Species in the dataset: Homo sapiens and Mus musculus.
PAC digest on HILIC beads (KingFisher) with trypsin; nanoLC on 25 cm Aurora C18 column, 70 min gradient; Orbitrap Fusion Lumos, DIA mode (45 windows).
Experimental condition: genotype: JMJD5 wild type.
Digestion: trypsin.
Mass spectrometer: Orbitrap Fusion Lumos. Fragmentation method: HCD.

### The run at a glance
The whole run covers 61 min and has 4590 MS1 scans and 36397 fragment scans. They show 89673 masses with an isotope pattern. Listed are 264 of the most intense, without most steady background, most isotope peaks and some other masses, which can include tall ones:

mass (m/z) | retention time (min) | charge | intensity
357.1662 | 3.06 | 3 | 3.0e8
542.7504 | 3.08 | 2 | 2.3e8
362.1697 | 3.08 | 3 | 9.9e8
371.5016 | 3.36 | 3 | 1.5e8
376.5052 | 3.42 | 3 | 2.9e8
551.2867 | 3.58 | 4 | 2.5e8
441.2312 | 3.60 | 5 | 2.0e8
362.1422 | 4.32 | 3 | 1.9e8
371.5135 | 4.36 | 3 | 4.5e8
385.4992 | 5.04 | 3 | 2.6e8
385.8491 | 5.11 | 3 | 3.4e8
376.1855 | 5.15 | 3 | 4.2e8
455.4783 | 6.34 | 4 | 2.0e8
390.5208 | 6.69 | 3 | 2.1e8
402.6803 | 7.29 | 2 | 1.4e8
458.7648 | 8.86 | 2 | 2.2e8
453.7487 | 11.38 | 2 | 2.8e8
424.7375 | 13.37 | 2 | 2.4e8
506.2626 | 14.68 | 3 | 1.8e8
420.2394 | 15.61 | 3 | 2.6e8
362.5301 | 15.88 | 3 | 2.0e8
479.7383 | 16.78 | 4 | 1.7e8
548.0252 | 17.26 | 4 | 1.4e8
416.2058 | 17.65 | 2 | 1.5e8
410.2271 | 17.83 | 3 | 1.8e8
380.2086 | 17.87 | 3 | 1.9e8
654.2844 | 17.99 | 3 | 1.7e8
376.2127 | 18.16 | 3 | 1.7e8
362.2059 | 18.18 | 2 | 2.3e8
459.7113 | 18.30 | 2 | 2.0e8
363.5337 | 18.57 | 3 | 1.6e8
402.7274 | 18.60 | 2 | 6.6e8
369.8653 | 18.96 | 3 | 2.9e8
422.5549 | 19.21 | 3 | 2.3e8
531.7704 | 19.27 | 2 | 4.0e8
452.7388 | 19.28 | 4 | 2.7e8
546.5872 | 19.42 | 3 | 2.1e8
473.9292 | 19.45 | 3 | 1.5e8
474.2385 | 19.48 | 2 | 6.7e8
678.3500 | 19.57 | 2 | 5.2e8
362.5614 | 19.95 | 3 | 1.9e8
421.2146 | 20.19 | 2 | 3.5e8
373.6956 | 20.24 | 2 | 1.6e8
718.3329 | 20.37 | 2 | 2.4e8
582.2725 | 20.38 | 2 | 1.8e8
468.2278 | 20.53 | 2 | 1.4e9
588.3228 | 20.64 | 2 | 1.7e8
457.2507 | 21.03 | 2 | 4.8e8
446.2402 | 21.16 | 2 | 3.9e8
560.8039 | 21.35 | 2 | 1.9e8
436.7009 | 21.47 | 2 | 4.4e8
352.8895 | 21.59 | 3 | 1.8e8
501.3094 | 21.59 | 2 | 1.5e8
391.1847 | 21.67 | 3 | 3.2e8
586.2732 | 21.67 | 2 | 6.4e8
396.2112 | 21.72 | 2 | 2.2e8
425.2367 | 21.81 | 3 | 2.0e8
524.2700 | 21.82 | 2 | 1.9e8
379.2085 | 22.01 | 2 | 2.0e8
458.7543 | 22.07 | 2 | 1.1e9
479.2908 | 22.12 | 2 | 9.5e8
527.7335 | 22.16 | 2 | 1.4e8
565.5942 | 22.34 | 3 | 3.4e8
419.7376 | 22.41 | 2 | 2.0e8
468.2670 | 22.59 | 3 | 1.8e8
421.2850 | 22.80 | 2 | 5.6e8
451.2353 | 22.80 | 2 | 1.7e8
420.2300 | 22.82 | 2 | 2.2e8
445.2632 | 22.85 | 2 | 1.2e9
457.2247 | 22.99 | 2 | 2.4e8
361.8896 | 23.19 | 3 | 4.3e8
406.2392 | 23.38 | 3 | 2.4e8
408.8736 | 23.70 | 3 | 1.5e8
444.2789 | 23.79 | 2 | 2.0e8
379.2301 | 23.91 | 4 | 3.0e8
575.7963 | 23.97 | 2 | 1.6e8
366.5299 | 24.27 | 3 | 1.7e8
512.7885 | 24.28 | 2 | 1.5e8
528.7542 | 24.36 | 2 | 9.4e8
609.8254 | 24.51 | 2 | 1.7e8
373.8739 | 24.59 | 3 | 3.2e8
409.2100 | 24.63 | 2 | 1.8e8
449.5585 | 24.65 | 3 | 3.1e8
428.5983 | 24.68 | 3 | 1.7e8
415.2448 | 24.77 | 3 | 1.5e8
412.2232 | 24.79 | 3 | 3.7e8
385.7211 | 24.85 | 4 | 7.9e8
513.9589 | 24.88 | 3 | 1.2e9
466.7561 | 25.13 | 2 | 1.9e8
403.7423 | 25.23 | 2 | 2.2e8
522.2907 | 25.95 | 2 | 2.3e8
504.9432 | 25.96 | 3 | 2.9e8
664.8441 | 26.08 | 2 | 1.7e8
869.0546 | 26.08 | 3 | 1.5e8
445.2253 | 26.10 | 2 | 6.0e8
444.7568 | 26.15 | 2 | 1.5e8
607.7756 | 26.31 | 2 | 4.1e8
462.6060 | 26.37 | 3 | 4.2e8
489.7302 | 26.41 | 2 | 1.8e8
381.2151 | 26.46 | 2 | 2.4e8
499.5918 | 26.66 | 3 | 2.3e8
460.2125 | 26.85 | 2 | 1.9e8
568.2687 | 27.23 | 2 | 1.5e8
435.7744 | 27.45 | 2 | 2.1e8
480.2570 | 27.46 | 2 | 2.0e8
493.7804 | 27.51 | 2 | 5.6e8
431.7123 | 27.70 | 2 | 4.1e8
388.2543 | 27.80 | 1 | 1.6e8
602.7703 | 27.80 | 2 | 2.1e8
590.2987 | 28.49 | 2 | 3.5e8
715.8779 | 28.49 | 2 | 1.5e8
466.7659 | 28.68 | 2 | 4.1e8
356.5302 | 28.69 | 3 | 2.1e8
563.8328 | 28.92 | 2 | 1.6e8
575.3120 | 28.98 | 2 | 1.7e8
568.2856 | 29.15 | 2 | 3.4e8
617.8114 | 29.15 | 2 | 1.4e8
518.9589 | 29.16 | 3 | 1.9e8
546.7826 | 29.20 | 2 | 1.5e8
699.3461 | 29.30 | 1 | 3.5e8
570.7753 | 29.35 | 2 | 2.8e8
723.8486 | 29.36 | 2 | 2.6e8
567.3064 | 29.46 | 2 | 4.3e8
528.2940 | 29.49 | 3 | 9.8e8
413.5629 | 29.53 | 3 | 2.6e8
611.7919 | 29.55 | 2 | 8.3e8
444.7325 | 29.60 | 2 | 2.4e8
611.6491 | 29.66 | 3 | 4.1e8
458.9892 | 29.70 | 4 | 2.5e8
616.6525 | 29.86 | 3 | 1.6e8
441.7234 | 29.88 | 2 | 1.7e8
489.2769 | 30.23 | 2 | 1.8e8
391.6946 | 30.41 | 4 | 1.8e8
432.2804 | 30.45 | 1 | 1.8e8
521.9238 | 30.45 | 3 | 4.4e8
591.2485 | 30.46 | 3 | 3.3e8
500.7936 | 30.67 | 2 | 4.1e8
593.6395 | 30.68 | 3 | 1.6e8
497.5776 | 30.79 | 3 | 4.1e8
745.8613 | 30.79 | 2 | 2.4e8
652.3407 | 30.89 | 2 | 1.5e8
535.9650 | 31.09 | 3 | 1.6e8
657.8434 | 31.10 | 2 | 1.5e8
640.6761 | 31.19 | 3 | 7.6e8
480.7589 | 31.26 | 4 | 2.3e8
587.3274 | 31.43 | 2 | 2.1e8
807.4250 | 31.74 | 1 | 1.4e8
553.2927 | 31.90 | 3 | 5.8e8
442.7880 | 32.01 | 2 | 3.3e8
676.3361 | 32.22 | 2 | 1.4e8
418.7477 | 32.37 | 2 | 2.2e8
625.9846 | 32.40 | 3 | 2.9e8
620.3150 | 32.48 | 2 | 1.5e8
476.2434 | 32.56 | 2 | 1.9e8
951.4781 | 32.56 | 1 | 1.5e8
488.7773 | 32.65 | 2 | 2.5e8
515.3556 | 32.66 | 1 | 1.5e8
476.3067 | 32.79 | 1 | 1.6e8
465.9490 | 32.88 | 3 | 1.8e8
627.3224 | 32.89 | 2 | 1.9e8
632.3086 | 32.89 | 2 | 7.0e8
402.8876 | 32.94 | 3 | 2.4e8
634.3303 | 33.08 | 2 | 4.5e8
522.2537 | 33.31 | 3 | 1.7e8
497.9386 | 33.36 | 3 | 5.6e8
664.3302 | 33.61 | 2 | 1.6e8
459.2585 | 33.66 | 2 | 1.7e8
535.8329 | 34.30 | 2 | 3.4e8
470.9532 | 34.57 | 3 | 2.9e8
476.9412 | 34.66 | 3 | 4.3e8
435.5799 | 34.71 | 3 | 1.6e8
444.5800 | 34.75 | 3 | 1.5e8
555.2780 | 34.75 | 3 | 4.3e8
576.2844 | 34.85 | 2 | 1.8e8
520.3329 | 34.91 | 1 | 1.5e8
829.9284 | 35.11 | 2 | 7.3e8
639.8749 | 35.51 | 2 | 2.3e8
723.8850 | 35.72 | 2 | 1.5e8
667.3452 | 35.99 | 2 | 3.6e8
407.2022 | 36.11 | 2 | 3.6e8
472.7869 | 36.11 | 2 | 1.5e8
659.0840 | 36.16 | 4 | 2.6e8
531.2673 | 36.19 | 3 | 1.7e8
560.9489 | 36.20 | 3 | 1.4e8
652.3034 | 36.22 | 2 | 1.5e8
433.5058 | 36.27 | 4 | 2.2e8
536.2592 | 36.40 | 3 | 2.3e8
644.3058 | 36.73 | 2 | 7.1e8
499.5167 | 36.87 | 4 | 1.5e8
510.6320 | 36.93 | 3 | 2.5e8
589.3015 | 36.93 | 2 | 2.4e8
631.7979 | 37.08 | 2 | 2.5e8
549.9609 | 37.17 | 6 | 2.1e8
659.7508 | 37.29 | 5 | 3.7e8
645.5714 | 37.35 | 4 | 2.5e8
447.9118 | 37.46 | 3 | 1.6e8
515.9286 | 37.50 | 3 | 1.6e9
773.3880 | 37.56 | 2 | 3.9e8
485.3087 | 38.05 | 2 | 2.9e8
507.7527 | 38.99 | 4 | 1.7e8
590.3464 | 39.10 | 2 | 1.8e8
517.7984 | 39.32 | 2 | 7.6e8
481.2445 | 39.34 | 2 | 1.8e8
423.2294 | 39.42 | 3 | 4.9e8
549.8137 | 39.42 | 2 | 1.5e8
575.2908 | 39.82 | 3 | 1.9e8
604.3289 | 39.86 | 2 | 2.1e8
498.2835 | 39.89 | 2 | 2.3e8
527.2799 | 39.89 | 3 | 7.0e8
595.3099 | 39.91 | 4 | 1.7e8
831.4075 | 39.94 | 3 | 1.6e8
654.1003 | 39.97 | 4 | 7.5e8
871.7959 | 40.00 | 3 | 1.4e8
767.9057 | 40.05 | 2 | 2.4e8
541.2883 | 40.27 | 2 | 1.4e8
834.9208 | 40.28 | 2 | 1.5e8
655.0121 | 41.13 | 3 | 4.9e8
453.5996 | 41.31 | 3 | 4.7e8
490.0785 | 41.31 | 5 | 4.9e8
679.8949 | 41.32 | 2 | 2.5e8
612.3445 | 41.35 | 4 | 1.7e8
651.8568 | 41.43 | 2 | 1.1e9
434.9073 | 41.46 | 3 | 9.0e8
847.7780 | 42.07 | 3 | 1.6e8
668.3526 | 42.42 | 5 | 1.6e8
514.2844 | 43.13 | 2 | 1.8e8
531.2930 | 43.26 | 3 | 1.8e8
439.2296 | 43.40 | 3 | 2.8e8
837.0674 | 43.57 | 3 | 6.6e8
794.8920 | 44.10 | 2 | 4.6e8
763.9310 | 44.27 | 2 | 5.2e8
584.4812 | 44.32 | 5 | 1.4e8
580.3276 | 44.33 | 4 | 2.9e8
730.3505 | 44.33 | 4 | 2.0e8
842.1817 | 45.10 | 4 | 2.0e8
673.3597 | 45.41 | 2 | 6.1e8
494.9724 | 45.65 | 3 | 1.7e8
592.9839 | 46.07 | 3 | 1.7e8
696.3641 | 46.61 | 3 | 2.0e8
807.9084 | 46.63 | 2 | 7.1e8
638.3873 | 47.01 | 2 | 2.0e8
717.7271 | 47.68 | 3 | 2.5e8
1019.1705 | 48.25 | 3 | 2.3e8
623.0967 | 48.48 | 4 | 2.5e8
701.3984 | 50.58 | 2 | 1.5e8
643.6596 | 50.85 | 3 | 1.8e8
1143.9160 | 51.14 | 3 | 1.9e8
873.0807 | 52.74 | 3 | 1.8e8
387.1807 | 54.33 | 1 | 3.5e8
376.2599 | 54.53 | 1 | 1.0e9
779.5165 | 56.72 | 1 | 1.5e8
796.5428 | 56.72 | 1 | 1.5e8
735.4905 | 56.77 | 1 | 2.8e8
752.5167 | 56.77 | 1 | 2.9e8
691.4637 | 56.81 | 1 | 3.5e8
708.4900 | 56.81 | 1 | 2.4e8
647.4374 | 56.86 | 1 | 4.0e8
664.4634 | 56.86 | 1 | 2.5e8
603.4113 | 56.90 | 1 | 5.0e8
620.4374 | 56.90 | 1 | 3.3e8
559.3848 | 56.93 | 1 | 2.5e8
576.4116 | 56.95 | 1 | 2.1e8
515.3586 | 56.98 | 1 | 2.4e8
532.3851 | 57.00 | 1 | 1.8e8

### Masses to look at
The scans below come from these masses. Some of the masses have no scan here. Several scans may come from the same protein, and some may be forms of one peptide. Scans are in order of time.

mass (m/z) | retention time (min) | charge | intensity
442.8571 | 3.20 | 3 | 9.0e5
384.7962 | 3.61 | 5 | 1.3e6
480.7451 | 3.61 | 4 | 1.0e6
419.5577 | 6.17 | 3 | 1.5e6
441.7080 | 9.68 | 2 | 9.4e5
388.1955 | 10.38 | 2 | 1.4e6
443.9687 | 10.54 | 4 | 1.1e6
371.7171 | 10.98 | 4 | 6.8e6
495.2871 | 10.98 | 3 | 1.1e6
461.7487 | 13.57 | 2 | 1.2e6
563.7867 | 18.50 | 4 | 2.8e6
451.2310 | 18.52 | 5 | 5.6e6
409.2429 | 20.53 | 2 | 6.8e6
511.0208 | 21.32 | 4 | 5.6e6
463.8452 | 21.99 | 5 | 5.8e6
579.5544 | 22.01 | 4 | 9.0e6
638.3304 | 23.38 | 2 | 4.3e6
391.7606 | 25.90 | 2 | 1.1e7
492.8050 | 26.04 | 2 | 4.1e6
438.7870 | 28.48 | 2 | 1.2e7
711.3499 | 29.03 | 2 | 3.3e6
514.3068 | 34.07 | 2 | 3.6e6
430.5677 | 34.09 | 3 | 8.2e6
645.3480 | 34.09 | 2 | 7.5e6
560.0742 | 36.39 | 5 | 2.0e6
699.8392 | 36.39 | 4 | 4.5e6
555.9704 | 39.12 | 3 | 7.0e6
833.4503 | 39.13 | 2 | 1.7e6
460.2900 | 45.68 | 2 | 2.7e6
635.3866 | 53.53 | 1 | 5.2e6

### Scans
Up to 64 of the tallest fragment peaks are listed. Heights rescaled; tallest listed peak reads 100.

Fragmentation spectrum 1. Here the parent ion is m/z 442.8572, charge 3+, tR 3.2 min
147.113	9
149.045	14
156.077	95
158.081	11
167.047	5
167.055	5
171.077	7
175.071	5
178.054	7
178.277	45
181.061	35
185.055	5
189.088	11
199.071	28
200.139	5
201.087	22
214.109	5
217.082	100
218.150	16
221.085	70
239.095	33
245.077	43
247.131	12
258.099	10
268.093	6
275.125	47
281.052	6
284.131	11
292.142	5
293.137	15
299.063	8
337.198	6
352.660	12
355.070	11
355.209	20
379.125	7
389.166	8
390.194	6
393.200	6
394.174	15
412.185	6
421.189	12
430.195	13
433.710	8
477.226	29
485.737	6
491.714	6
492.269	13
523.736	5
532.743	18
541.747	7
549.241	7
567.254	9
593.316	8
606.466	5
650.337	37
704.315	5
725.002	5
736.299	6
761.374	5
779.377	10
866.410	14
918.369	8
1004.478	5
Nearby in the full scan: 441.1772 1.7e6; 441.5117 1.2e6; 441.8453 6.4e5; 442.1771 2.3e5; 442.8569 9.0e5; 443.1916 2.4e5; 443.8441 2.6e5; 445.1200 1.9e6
Fragment matches:
217.08 a2
245.08 b2
650.34 y6
477.23 y9²⁺
355.21 y3
532.74 y10-H2O²⁺
218.15 y2
866.41 y8
492.27 y4
779.38 y7
147.11 y1
433.71 y8²⁺
593.32 y5
541.75 y10²⁺
390.19 y7²⁺
337.20 y3-H2O
761.37 y7-H2O
200.14 y2-H2O
Top hit: DEESSEGTHHAK [strong] / DEESSDATHHAK [very weak]
The evidence is split between these peptides.
Protein: Nipped-B-like protein (NIPBL, Q6KC79)

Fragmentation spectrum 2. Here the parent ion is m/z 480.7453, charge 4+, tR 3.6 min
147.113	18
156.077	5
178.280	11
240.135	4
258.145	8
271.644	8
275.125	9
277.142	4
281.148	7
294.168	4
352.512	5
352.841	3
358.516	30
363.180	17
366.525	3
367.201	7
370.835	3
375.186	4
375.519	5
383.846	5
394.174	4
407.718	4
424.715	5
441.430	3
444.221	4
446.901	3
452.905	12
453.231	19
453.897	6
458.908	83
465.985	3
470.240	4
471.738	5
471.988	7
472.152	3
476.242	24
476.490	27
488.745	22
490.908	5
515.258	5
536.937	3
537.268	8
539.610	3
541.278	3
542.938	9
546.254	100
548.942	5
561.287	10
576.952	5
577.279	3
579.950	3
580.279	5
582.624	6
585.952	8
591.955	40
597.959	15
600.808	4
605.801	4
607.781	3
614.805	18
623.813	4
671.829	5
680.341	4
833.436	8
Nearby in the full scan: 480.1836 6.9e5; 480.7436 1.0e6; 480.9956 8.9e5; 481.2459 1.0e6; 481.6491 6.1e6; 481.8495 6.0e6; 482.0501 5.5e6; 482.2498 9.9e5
Fragment matches:
546.25 b4
458.91 y12³⁺
591.96 b15³⁺
476.49 precursor-NH3⁴⁺
476.24 precursor-H2O⁴⁺
147.11 y1
363.18 b8³⁺
561.29 y5
542.94 y14³⁺
833.44 y8
258.15 y2-H2O
281.15 y5²⁺
453.90 b11³⁺
671.83 b11-NH3²⁺
548.94 b14³⁺
515.26 b13³⁺
277.14 b2-NH3
294.17 b2
680.34 b11²⁺
607.78 b10-NH3²⁺
Top hit: HRHDNRRDSGKPSTEK [strong]
Protein: Nipped-B-like protein (NIPBL, Q6KC79)

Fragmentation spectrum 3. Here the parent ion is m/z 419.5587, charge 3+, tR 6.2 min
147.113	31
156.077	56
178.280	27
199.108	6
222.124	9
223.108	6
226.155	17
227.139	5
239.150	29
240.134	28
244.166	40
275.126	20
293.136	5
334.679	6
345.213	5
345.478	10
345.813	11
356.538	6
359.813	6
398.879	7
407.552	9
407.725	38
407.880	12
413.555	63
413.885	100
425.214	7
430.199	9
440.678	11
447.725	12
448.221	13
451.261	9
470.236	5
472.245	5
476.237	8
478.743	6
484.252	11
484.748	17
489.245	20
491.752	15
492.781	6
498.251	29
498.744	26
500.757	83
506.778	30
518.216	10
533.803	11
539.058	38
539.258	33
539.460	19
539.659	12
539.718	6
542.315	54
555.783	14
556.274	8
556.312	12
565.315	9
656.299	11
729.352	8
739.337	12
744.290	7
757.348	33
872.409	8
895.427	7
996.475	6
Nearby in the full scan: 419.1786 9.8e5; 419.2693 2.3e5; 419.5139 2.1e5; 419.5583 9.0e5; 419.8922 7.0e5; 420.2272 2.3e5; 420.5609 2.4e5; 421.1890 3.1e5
Fragment matches:
413.89 precursor-NH3³⁺
500.76 y9²⁺
413.56 precursor-H2O³⁺
244.17 y2
407.73 y7²⁺
147.11 y1
498.25 b9-H2O²⁺
239.15 b2-H2O
240.13 b2-NH3
498.74 b9-NH3²⁺
226.16 y2-H2O
491.75 y9-H2O²⁺
555.78 b10²⁺
448.22 b8-NH3²⁺
447.73 b8-H2O²⁺
484.25 internal RPET
425.21 b4-H2O
895.43 b8-NH3
334.68 b6-H2O²⁺
996.48 b9-NH3
199.11 internal TP
472.25 y8²⁺
470.24 internal ESRP
345.21 y3
227.14 y2-NH3
Top hit: QKGESRPETPK [very strong]
Protein: Nipped-B-like protein (NIPBL, Q6KC79)

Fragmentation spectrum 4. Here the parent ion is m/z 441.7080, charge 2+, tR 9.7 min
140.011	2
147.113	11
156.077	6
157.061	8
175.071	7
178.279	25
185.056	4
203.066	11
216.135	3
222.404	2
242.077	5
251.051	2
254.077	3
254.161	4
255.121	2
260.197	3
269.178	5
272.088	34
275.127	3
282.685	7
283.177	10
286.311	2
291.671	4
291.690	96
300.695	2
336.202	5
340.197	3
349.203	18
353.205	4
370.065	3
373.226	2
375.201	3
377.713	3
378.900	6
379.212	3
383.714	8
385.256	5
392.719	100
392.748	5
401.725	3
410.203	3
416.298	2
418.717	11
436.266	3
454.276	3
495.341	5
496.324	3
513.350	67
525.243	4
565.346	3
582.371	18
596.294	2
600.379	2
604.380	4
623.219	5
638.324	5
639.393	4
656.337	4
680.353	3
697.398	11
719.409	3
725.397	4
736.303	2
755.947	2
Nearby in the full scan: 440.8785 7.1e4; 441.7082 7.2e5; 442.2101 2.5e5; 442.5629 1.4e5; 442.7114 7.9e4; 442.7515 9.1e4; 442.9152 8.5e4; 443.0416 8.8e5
Fragment matches:
392.72 precursor-H3PO4²⁺
291.69 y5-H3PO4²⁺
513.35 y4
272.09 b3-H3PO4
582.37 y5-H3PO4
349.20 y6-H3PO4²⁺
697.40 y6-H3PO4
147.11 y1
203.07 b2
175.07 a2
495.34 y4-H2O
638.32 b6-H3PO4
623.22 b5
525.24 b5-H3PO4
254.16 internal PR
185.06 b2-H2O
680.35 y5
260.20 y2
496.32 y4-NH3
370.07 b3
416.30 y3
736.30 b6
Top hit: SDS(ph)PRLK [very strong]
Protein: Nipped-B-like protein (NIPBL, Q6KC79)

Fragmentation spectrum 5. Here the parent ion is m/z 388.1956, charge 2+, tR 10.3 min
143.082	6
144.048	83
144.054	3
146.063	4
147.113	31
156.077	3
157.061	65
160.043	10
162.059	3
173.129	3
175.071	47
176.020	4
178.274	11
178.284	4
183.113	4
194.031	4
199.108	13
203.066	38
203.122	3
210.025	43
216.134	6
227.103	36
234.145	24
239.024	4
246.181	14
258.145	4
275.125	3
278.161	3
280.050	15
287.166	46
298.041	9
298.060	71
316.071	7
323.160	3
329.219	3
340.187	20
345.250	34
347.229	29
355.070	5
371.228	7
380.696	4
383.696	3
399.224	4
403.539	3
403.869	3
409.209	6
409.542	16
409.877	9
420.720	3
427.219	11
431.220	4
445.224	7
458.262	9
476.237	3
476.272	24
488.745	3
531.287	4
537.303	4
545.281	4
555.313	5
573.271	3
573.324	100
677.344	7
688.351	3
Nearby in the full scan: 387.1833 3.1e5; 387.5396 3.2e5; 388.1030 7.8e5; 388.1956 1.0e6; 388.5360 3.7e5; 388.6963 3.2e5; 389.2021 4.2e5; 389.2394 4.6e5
Fragment matches:
573.32 y5
175.07 a2
287.17 y5²⁺
203.07 b2
147.11 y1
347.23 y3
234.15 y2
476.27 y4
340.19 internal PEL
427.22 internal PELS
458.26 y4-H2O
216.13 y2-H2O
555.31 y5-H2O
688.35 y6
329.22 y3-H2O
278.16 y5-H2O²⁺
Top hit: SDPELSK [very strong]
Protein: Nipped-B-like protein (NIPBL, Q6KC79)

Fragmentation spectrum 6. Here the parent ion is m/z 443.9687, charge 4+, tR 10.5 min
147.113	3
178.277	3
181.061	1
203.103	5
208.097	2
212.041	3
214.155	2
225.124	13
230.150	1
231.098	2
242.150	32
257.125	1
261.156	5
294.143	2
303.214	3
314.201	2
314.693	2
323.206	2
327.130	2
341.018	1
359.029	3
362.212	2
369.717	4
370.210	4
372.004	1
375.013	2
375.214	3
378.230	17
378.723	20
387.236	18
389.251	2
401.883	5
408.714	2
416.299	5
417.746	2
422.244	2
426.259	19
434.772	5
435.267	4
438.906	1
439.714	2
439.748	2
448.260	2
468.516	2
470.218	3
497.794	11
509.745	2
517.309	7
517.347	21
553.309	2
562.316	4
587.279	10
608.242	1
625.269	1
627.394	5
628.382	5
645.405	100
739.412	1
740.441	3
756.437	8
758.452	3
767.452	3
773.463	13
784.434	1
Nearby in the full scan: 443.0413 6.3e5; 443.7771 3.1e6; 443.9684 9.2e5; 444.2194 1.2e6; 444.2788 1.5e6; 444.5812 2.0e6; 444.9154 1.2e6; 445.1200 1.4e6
Fragment matches:
587.28 y5
261.16 y2
147.11 y1
470.22 b8-H2O²⁺
408.71 y7²⁺
509.75 y9²⁺
294.14 y5²⁺
439.71 precursor-NH3⁴⁺
625.27 b5-NH3
Top hit: QNENRLSDTKPNDNK [strong]
Protein: Nipped-B-like protein (NIPBL, Q6KC79)
Probably co-isolated: LQQTLRK (2+), giving b2 242.15, y2 303.21, b3 370.21, y3 416.30, y4 517.35, y5 645.41, b6 740.44, y6 773.46

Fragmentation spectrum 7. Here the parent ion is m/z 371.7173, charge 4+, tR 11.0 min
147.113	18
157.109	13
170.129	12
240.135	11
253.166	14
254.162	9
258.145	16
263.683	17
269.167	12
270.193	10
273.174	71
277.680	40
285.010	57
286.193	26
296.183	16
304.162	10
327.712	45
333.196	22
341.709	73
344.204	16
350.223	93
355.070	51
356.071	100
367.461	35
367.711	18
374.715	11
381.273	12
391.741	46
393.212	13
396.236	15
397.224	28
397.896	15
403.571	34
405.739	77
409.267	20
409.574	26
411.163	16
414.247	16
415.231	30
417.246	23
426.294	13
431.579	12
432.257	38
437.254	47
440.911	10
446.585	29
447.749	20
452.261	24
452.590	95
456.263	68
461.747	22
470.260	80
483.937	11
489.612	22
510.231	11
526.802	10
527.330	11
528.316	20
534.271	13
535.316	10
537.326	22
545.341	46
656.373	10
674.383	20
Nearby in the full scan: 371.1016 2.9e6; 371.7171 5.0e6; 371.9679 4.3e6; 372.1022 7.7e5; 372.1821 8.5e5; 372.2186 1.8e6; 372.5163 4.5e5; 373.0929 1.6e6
Fragment matches:
470.26 b7²⁺
405.74 b6²⁺
341.71 b5²⁺
273.17 y4²⁺
545.34 y4
277.68 b4²⁺
432.26 y3
367.46 precursor-NH3⁴⁺
403.57 b9³⁺
415.23 y3-NH3
446.59 b10³⁺
397.22 b6-NH3²⁺
461.75 b7-NH3²⁺
333.20 b5-NH3²⁺
537.33 b4-NH3
528.32 y4-NH3
674.38 y5
409.27 b3-NH3
367.71 precursor-NH3⁴⁺ isotope
147.11 y1
258.15 y2-H2O
414.25 y3-H2O
296.18 b2-NH3
157.11 b2²⁺
426.29 b3
393.21 y6-NH3²⁺
269.17 b4-NH3²⁺
527.33 y4-H2O
656.37 y5-H2O
526.80 b8²⁺
270.19 internal RL
Top hit: RRLQQQELREK [very strong]
Protein: Kinesin-like protein KIF2A (KIF2A, O00139)

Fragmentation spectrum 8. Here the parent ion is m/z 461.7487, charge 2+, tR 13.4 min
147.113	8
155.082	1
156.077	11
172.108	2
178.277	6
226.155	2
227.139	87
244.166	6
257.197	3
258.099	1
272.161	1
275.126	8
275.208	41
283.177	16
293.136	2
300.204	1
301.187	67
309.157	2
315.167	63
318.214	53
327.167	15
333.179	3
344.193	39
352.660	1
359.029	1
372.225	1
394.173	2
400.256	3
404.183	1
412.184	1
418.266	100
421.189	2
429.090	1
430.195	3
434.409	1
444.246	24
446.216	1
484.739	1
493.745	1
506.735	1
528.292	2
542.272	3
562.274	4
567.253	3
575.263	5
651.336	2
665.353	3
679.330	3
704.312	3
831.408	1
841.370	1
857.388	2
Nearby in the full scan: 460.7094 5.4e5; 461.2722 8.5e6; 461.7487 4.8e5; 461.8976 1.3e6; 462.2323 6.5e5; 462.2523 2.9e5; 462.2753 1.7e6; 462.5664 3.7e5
Fragment matches:
227.14 y2-NH3
147.11 y1
244.17 y2
333.18 y5²⁺
665.35 y5
542.27 b5
679.33 b6
226.16 y2-H2O
651.34 a6
528.29 y4
Top hit: TGVHFHPK [very strong]
Protein: Nipped-B-like protein (NIPBL, Q6KC79)

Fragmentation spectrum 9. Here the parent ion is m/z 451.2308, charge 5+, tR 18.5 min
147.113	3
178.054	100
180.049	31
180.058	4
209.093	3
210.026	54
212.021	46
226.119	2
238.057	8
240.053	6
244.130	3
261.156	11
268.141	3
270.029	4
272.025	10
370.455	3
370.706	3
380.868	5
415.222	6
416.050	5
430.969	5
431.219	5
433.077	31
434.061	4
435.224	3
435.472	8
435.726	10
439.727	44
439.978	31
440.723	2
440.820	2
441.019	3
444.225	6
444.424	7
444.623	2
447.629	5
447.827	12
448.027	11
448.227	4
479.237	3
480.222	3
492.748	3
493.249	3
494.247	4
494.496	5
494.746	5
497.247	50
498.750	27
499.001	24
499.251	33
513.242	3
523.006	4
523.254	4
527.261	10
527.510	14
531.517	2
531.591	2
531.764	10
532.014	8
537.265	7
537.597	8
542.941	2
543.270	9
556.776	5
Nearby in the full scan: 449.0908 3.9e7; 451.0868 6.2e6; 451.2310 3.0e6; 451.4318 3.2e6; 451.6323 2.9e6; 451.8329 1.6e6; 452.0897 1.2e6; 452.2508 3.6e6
Fragment matches:
497.25 b4
447.83 precursor-NH3⁵⁺
261.16 y2
448.03 precursor-NH3⁵⁺ isotope
447.63 precursor-H2O⁵⁺
380.87 y9³⁺
556.78 b10²⁺
448.23 precursor-NH3⁵⁺ 2nd isotope
147.11 y1
513.24 y4
480.22 b4-NH3
268.14 b2-NH3
244.13 y2-NH3
479.24 b4-H2O
Top hit: QRPDGRSVSESLRRDHDNK [strong]
Protein: Nipped-B-like protein (NIPBL, Q6KC79)

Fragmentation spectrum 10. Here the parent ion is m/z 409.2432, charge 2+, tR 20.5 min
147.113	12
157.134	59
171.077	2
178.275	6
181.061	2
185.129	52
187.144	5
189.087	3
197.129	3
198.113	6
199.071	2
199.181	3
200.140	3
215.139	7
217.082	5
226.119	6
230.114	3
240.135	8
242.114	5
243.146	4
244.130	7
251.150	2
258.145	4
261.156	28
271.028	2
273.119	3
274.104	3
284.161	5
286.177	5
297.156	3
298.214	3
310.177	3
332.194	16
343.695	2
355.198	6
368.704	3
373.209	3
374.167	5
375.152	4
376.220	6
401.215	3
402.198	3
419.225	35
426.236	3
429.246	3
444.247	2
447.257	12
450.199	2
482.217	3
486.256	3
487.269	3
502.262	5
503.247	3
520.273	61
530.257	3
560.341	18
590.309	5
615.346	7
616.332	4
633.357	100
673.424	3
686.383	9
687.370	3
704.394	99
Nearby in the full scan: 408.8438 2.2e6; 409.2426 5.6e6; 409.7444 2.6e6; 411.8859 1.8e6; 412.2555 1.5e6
Fragment matches:
633.36 y6
704.39 y7
520.27 y5
157.13 a2
185.13 b2
419.23 y4
261.16 y2
332.19 y3
147.11 y1
686.38 y7-H2O
615.35 y6-H2O
244.13 y2-NH3
215.14 internal LT
187.14 internal LT-CO
502.26 y5-H2O
286.18 internal ALT
374.17 internal TSAN
616.33 y6-NH3
243.15 y2-H2O
503.25 y5-NH3
402.20 y4-NH3
373.21 internal ALTS
687.37 y7-NH3
197.13 internal LT-H2O
401.22 y4-H2O
298.21 b3
273.12 internal SAN
189.09 internal TS
171.08 internal TS-H2O
343.70 y7-H2O²⁺
Top hit: IALTSANK [very strong]
Protein: Nipped-B-like protein (NIPBL, Q6KC79)

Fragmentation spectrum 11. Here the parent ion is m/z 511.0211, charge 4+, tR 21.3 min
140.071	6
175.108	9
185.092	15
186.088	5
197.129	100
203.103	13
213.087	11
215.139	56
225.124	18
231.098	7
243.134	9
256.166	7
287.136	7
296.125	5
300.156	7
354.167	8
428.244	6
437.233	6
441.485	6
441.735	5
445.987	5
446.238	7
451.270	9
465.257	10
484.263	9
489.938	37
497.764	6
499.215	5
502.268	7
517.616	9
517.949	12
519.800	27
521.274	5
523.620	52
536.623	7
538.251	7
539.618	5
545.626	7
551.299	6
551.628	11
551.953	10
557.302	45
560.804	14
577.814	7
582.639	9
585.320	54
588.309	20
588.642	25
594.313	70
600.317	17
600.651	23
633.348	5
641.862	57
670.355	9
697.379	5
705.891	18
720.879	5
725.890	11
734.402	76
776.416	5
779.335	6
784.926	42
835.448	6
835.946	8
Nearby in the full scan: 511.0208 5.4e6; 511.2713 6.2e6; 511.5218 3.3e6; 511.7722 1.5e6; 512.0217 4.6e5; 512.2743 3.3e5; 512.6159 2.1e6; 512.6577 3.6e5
Fragment matches:
734.40 y12²⁺
641.86 y10²⁺
215.14 a2
585.32 y9²⁺
523.62 y13³⁺
557.30 y14³⁺
784.93 y13²⁺
489.94 y12³⁺
519.80 y8²⁺
600.65 y15³⁺ isotope
705.89 y11²⁺
225.12 b2-H2O
600.32 y15³⁺
185.09 internal TT-H2O
203.10 internal TT
725.89 y12-NH3²⁺
213.09 internal ET-H2O
175.11 internal TT-CO
243.13 b2
451.27 y7²⁺
354.17 b3-H2O
835.95 y14²⁺ isotope
287.14 internal TGQ
231.10 internal ET
835.45 y14²⁺
428.24 y10³⁺
697.38 y11-NH3²⁺
633.35 y10-NH3²⁺
186.09 internal GQ
776.42 y13-NH3²⁺
Top hit: EIETTGQIMHRAENRKK [weak] / ELETTGQIMHRAENRKK [weak]
I/L variants: identical fragment masses.
Protein: Nipped-B-like protein (NIPBL, Q6KC79)

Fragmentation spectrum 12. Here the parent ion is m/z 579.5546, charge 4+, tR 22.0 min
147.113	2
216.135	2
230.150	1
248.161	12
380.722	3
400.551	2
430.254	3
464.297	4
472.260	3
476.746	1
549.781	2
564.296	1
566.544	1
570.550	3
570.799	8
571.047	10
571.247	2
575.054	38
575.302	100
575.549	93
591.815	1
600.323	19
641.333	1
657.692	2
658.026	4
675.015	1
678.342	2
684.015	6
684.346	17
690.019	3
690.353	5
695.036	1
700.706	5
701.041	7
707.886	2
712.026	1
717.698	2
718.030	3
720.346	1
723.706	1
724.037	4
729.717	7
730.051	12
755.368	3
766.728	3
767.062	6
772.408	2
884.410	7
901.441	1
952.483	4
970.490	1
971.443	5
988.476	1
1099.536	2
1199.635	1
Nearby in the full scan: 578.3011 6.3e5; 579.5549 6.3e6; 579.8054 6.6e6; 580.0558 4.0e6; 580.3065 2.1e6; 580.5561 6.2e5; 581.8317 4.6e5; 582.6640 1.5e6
Fragment matches:
575.30 precursor-NH3⁴⁺
575.55 precursor-NH3⁴⁺ isotope
575.05 precursor-H2O⁴⁺
600.32 y10²⁺
248.16 y2
730.05 y19³⁺ isotope
701.04 y18³⁺ isotope
729.72 y19³⁺
884.41 b8-NH3
690.35 b18³⁺ isotope
700.71 y18³⁺
971.44 b9-NH3
658.03 y17³⁺ isotope
430.25 y7²⁺
690.02 b18³⁺
755.37 b7-NH3
472.26 y12³⁺
147.11 y1
707.89 y12²⁺
571.25 b5-NH3
216.14 internal SK
549.78 b10-H2O²⁺
1099.54 b10-NH3
657.69 y17³⁺
772.41 precursor³⁺
400.55 y10³⁺
1199.64 y10
723.71 b19³⁺
901.44 b8
230.15 y2-H2O
720.35 b13-NH3²⁺
591.82 y10-NH3²⁺
988.48 b9
Top hit: QSESRLAESKPNENRLVETK [very strong]
Protein: Nipped-B-like protein (NIPBL, Q6KC79)

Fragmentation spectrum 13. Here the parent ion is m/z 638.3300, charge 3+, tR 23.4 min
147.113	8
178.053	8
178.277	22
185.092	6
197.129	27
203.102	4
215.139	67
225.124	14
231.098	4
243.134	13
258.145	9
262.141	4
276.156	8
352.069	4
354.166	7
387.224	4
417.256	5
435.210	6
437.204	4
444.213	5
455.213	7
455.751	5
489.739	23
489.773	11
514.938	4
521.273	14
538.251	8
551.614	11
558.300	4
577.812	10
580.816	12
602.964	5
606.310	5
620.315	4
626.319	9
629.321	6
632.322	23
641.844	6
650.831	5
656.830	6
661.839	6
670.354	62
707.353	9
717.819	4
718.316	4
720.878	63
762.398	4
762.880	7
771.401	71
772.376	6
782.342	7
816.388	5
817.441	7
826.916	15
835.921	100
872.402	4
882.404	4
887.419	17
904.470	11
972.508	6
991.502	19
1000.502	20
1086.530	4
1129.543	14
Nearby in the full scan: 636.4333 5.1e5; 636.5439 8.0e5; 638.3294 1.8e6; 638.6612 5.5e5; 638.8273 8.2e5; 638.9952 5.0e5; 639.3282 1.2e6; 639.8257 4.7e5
Fragment matches:
835.92 y14²⁺
771.40 y13²⁺
215.14 a2
720.88 y12²⁺
670.35 y11²⁺
632.32 precursor-H2O³⁺
826.92 y14-H2O²⁺
521.27 y8²⁺
225.12 b2-H2O
243.13 b2
577.81 y9²⁺
147.11 y1
354.17 b3-H2O
455.21 b4-H2O
641.84 y10²⁺
661.84 y11-NH3²⁺
185.09 internal TT-H2O
455.75 y7²⁺
417.26 y3
231.10 internal ET
203.10 internal TT
387.22 y6²⁺
762.40 y13-H2O²⁺
Top hit: EIETTGQIMHRAENRK [weak] / ELETTGQIMHRAENRK [weak]
I/L variants: identical fragment masses.
Protein: Nipped-B-like protein (NIPBL, Q6KC79)
Probably co-isolated: DRDSQITAIEK (2+), giving y2 276.16, b7 816.39, b8 887.42, b9 1000.50, b10 1129.54

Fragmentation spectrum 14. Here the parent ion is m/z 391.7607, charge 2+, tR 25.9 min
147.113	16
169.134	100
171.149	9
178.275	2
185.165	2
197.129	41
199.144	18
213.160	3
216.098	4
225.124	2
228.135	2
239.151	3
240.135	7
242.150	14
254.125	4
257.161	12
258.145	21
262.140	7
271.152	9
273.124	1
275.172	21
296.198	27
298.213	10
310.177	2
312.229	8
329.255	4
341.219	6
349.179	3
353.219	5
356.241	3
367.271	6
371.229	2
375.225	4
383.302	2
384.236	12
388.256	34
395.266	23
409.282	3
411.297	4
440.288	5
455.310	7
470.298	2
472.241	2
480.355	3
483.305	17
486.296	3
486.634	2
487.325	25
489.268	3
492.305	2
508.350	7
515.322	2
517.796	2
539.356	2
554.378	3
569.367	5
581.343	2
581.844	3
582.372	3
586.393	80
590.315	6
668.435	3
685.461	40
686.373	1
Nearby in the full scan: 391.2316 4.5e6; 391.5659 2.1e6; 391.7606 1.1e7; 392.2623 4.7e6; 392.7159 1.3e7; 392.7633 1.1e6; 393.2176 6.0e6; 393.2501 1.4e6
Fragment matches:
169.13 a2
586.39 y5
197.13 b2
685.46 y6
388.26 y3
296.20 b3
487.33 y4
395.27 b4
258.15 y2-NH3
275.17 y2
199.14 internal VV
147.11 y1
242.15 internal LQ
257.16 y2-H2O
298.21 internal VVV
171.15 internal VV-CO
312.23 internal VVL
508.35 b5
341.22 internal VLQ
367.27 a4
440.29 internal VVLQ
569.37 y5-NH3
411.30 internal VVVL
213.16 internal VL
668.44 y6-NH3
480.36 a5
185.17 internal VL-CO
371.23 y3-NH3
470.30 y4-NH3
Top hit: PVVVLQK [very strong]
Protein: Nipped-B-like protein (NIPBL, Q6KC79)

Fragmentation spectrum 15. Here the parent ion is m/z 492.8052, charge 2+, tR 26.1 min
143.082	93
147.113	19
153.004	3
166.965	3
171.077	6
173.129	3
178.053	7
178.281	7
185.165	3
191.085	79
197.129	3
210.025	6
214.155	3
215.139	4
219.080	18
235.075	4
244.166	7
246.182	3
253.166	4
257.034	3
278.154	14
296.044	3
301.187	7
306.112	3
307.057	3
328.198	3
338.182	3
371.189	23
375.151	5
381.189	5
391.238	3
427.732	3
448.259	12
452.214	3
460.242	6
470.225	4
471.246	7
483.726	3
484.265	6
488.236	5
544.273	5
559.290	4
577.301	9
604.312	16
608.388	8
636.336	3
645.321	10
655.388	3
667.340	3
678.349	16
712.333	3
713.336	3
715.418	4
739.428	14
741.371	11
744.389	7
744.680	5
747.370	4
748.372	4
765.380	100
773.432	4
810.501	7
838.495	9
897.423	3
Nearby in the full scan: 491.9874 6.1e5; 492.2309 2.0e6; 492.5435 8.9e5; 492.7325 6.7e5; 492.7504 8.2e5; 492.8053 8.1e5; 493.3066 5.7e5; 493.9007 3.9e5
Fragment matches:
147.11 y1
739.43 b6
838.50 b7
608.39 b5
810.50 a7
715.42 y6
253.17 b2-NH3
246.18 y2
Top hit: IRPQLMVK [strong]
Protein: Nipped-B-like protein (NIPBL, Q6KC79)

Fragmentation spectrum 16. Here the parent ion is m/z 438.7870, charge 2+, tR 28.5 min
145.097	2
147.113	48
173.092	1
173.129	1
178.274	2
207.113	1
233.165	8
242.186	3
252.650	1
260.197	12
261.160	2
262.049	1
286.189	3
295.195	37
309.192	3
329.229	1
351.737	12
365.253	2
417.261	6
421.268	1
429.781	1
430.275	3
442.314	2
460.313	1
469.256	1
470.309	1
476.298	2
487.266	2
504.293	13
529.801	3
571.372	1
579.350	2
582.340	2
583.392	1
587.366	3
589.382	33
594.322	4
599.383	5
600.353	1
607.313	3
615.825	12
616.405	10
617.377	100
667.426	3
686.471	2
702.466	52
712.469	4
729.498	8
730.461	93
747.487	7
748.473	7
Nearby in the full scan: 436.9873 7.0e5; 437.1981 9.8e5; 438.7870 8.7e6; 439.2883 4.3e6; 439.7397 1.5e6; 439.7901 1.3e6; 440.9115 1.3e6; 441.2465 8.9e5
Fragment matches:
617.38 b5
730.46 b6
702.47 a6
147.11 y1
589.38 a5
504.29 b4
260.20 y2
233.17 a2
729.50 y6
417.26 b3
599.38 y5-NH3
712.47 y6-NH3
309.19 b5²⁺
242.19 y2-H2O
430.28 precursor-NH3²⁺
261.16 b2
476.30 a4
365.25 y6²⁺
487.27 b4-NH3
470.31 internal LRSI
429.78 precursor-H2O²⁺
600.35 b5-NH3
252.65 b4²⁺
460.31 y4
Top hit: FLRSIIK [very strong]
Protein: Nipped-B-like protein (NIPBL, Q6KC79)

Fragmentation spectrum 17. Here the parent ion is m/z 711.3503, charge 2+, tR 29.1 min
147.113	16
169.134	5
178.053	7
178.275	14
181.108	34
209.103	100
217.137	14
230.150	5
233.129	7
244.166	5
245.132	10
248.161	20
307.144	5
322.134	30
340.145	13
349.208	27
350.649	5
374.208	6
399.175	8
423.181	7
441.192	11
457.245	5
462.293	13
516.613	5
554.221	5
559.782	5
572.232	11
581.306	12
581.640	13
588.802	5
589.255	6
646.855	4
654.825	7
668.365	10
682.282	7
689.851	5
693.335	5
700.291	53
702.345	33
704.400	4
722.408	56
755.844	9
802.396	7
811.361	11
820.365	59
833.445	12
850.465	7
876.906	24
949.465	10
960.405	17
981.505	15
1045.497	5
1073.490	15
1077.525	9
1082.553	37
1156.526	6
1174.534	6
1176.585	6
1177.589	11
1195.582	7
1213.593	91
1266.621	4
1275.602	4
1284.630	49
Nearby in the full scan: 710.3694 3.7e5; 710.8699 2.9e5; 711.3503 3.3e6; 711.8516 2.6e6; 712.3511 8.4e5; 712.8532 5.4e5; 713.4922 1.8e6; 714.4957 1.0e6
Fragment matches:
209.10 b2
1213.59 y10
722.41 y6
700.29 b6
1284.63 y11
1082.55 y9
181.11 a2
702.35 precursor-H2O²⁺
322.13 b3-H2O
349.21 y3
248.16 y2
960.41 b8
147.11 y1
1073.49 b9
981.51 y8
462.29 y4
340.15 b3
833.45 y7-NH3
572.23 b5
441.19 b4
399.18 b7²⁺
682.28 b6-H2O
850.47 y7
423.18 b4-H2O
1195.58 y10-H2O
1156.53 b10-H2O
1174.53 b10
374.21 internal PYL
230.15 y2-H2O
554.22 b5-H2O
350.65 b6²⁺
1045.50 a9
1266.62 y11-H2O
704.40 y6-H2O
Top hit: HAMTMQPYLTTK [very strong]
Protein: Nipped-B-like protein (NIPBL, Q6KC79)

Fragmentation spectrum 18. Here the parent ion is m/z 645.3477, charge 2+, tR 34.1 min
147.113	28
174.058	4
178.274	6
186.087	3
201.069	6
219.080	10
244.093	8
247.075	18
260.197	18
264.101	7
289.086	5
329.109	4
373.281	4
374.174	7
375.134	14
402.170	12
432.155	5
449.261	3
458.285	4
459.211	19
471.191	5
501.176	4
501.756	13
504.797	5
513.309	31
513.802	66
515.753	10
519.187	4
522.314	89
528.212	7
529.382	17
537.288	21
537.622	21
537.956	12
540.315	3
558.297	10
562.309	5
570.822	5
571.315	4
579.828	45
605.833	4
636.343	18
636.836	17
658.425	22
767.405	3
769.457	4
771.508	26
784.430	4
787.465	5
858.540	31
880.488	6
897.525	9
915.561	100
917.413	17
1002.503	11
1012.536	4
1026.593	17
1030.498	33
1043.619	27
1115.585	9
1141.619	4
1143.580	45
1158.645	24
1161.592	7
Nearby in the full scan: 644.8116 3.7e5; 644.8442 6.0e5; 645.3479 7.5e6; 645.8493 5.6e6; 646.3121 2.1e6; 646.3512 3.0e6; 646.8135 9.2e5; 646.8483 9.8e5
Fragment matches:
915.56 y8
522.31 y9²⁺
513.80 y9-NH3²⁺
579.83 y10²⁺
1143.58 b10
1030.50 b9
513.31 y9-H2O²⁺
858.54 y7
147.11 y1
1043.62 y9
771.51 y6
1158.65 y10
658.43 y5
459.21 b8²⁺
260.20 y2
247.08 b2
636.34 precursor-H2O²⁺
529.38 y4
636.84 precursor-NH3²⁺
917.41 b8
1026.59 y9-NH3
375.13 b3
1002.50 a9
515.75 b9²⁺
219.08 a2
1115.59 a10
244.09 internal DQ
432.16 b4
570.82 y10-H2O²⁺
373.28 y3
458.29 y8²⁺
1141.62 y10-NH3
571.32 y10-NH3²⁺
501.18 b5-H2O
519.19 b5
186.09 internal QG
Top hit: MDQGSIERILK [very strong]
Protein: Nipped-B-like protein (NIPBL, Q6KC79)

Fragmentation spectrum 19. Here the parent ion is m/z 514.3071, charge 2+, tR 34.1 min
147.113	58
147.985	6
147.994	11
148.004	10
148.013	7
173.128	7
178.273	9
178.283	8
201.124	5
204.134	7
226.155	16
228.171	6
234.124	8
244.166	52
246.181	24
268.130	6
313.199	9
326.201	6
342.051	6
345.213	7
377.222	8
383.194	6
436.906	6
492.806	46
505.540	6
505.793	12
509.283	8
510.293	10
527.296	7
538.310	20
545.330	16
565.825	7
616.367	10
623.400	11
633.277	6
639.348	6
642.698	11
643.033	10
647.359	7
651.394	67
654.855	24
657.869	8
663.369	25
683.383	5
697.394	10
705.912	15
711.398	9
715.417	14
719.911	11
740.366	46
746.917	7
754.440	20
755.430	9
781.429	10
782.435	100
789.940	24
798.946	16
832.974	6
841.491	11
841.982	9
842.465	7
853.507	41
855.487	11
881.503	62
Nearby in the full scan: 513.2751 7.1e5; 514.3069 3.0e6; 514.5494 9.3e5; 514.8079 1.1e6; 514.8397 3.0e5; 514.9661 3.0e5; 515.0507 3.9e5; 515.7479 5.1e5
Against scan 15, the neutral mass is about 43.00 Da heavier. The peaks in common include that scan's y1, y2 and y6. Moved by the same mass: that scan's b5 to 651.39, b6 to 782.44, b7 to 881.50.
Fragment matches:
782.44 b6
651.39 b5
881.50 b7
147.11 y1
853.51 a7
246.18 y2
754.44 a6
538.31 b4
715.42 y6
505.79 precursor-NH3²⁺
623.40 a5
313.20 b2
377.22 y3
228.17 y2-H2O
326.20 b5²⁺
Top hit: (carb)-IRPQLMVK [moderate]
Protein: Nipped-B-like protein (NIPBL, Q6KC79), if the peptide is right

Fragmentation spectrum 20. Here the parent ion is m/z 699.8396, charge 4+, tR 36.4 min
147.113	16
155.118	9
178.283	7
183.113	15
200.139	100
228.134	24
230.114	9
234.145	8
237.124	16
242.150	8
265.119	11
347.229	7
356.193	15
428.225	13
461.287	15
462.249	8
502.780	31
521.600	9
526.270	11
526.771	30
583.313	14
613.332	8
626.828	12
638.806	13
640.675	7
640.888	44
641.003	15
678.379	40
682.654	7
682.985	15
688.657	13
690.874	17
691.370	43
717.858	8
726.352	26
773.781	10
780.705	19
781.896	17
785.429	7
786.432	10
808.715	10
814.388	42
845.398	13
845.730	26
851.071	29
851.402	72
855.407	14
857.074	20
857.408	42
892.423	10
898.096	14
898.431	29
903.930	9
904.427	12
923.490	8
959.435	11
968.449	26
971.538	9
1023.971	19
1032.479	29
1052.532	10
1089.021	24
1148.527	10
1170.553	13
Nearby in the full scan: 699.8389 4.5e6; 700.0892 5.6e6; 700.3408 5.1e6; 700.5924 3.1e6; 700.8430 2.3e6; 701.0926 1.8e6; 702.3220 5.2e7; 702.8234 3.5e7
Fragment matches:
200.14 a2
857.41 y20³⁺ isotope
814.39 y19³⁺
1032.48 y16²⁺
968.45 y15²⁺
726.35 y17³⁺
228.13 b2
1089.02 y17²⁺
857.07 y20³⁺
1023.97 b17-H2O²⁺
780.71 y18³⁺
781.90 y12²⁺
147.11 y1
356.19 b3
461.29 y3
688.66 y16³⁺
1170.55 y18²⁺
904.43 y14²⁺ isotope
903.93 y14²⁺
521.60 y12³⁺
Top hit: NLQTYLQEEDTRMQQADRDWKK [strong]
Protein: Nipped-B-like protein (NIPBL, Q6KC79)

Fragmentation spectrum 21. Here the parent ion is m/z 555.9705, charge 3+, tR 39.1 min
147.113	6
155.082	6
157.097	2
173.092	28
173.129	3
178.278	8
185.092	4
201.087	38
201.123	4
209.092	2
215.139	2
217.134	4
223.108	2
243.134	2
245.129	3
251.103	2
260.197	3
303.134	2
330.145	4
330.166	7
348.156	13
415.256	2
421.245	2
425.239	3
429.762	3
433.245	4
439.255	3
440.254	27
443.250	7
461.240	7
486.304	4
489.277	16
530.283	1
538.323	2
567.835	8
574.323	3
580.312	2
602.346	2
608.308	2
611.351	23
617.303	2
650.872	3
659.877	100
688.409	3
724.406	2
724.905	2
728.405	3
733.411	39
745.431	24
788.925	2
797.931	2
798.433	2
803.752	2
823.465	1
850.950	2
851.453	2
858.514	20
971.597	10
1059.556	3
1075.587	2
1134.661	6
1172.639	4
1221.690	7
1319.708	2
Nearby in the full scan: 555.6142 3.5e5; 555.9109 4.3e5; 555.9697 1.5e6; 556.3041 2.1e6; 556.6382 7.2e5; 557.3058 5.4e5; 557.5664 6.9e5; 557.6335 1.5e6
Fragment matches:
659.88 y13²⁺
733.41 y14²⁺
201.09 b2
173.09 a2
440.25 y13³⁺
745.43 y8
611.35 y12²⁺
858.51 y9
489.28 y14³⁺
348.16 b3
971.60 y10
567.84 y11²⁺
461.24 internal PSYL
1221.69 y12
147.11 y1
1134.66 y11
486.30 y10²⁺
330.15 b3-H2O
217.13 internal FP-CO
185.09 internal PS
245.13 internal FP
650.87 y13-H2O²⁺
688.41 y7
728.41 y8-NH3
574.32 internal PSYLL
429.76 y9²⁺
260.20 y2
421.25 y9-NH3²⁺
724.91 y14-NH3²⁺
798.43 y15²⁺ isotope
157.10 internal PS-CO
602.35 y12-H2O²⁺
251.10 internal SY
724.41 y14-H2O²⁺
797.93 y15²⁺
223.11 internal SY-CO
788.93 y15-H2O²⁺
Top hit: AEFPSYLLGGRSGALK [very strong]
Protein: Nipped-B-like protein (NIPBL, Q6KC79)

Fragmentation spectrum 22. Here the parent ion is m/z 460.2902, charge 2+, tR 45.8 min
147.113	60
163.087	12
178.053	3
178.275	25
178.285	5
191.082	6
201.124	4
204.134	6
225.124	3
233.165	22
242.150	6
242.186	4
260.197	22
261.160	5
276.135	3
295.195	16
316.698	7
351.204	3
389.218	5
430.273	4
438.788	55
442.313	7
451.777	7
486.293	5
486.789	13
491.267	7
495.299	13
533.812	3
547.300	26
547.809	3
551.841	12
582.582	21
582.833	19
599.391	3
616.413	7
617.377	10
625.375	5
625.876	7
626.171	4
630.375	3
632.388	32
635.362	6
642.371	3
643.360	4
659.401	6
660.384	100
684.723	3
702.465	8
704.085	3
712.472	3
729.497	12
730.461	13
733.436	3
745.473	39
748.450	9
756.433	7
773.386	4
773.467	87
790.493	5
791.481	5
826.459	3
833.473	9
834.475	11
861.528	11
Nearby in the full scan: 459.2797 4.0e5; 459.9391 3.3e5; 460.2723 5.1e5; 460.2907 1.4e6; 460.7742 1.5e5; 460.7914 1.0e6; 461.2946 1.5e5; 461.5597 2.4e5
Compared with scan 16, the neutral mass is about 43.01 Da heavier. The peaks in common include that scan's y1, y2 and y6. Shifted by that mass: that scan's b4 to 547.30, b5 to 660.38, b6 to 773.47.
Fragment matches:
660.38 b5
773.47 b6
147.11 y1
745.47 a6
632.39 a5
547.30 b4
260.20 y2
729.50 y6
163.09 a1
616.41 y5
451.78 precursor-NH3²⁺
191.08 b1
201.12 internal SI
242.19 y2-H2O
643.36 b5-NH3
712.47 y6-NH3
642.37 b5-H2O
599.39 y5-NH3
Top hit: (carb)-FLRSIIK [strong]
Protein: Nipped-B-like protein (NIPBL, Q6KC79)

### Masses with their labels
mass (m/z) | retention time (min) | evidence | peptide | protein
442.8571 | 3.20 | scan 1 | DEESSEGTHHAK | NIPBL
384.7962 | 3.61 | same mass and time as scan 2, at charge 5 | HRHDNRRDSGKPSTEK | NIPBL
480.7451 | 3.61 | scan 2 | HRHDNRRDSGKPSTEK | NIPBL
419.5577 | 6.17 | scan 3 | QKGESRPETPK | NIPBL
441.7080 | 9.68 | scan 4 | SDS(ph)PRLK | NIPBL
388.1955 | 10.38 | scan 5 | SDPELSK | NIPBL
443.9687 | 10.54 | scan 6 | QNENRLSDTKPNDNK | NIPBL
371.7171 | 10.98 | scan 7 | RRLQQQELREK | KIF2A
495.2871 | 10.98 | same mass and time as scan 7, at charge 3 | RRLQQQELREK | KIF2A
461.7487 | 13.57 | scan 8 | TGVHFHPK | NIPBL
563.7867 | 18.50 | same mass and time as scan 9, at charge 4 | QRPDGRSVSESLRRDHDNK | NIPBL
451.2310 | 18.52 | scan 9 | QRPDGRSVSESLRRDHDNK | NIPBL
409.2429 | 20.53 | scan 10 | IALTSANK | NIPBL
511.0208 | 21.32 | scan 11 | EIETTGQIMHRAENRKK (I or L uncertain) | NIPBL
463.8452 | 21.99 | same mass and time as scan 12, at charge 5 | QSESRLAESKPNENRLVETK | NIPBL
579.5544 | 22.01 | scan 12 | QSESRLAESKPNENRLVETK | NIPBL
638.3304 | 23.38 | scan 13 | EIETTGQIMHRAENRK (I or L uncertain) | NIPBL
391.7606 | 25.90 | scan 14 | PVVVLQK | NIPBL
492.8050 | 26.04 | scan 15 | IRPQLMVK | NIPBL
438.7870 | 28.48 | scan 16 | FLRSIIK | NIPBL
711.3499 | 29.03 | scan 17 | HAMTMQPYLTTK | NIPBL
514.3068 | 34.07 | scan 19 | (carb)-IRPQLMVK (uncertain) | NIPBL, if the peptide is right
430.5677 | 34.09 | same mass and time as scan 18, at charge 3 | MDQGSIERILK | NIPBL
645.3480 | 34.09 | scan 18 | MDQGSIERILK | NIPBL
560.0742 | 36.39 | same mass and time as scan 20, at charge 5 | NLQTYLQEEDTRMQQADRDWKK | NIPBL
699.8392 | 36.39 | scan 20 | NLQTYLQEEDTRMQQADRDWKK | NIPBL
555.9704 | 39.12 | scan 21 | AEFPSYLLGGRSGALK | NIPBL
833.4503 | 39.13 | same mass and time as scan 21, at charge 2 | AEFPSYLLGGRSGALK | NIPBL
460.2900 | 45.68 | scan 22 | (carb)-FLRSIIK | NIPBL
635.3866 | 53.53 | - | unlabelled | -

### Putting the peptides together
- Scans 1, 2, 3, 4, 5, 6, 8, 9, 10, 11, 12, 13, 14, 15, 16, 17, 18, 20, 21 and 22: 19 peptides of Nipped-B-like protein (NIPBL, Q6KC79). These scans cover residues 604-610, 615-634, 673-687, 705-715, 760-775, 788-794, 803-821, 939-954, 1001-1007, 1629-1639, 1697-1732, 2015-2034, 2236-2257, 2584-2591 and 2776-2783 of its 2804 residues. Scan 19 may belong here too.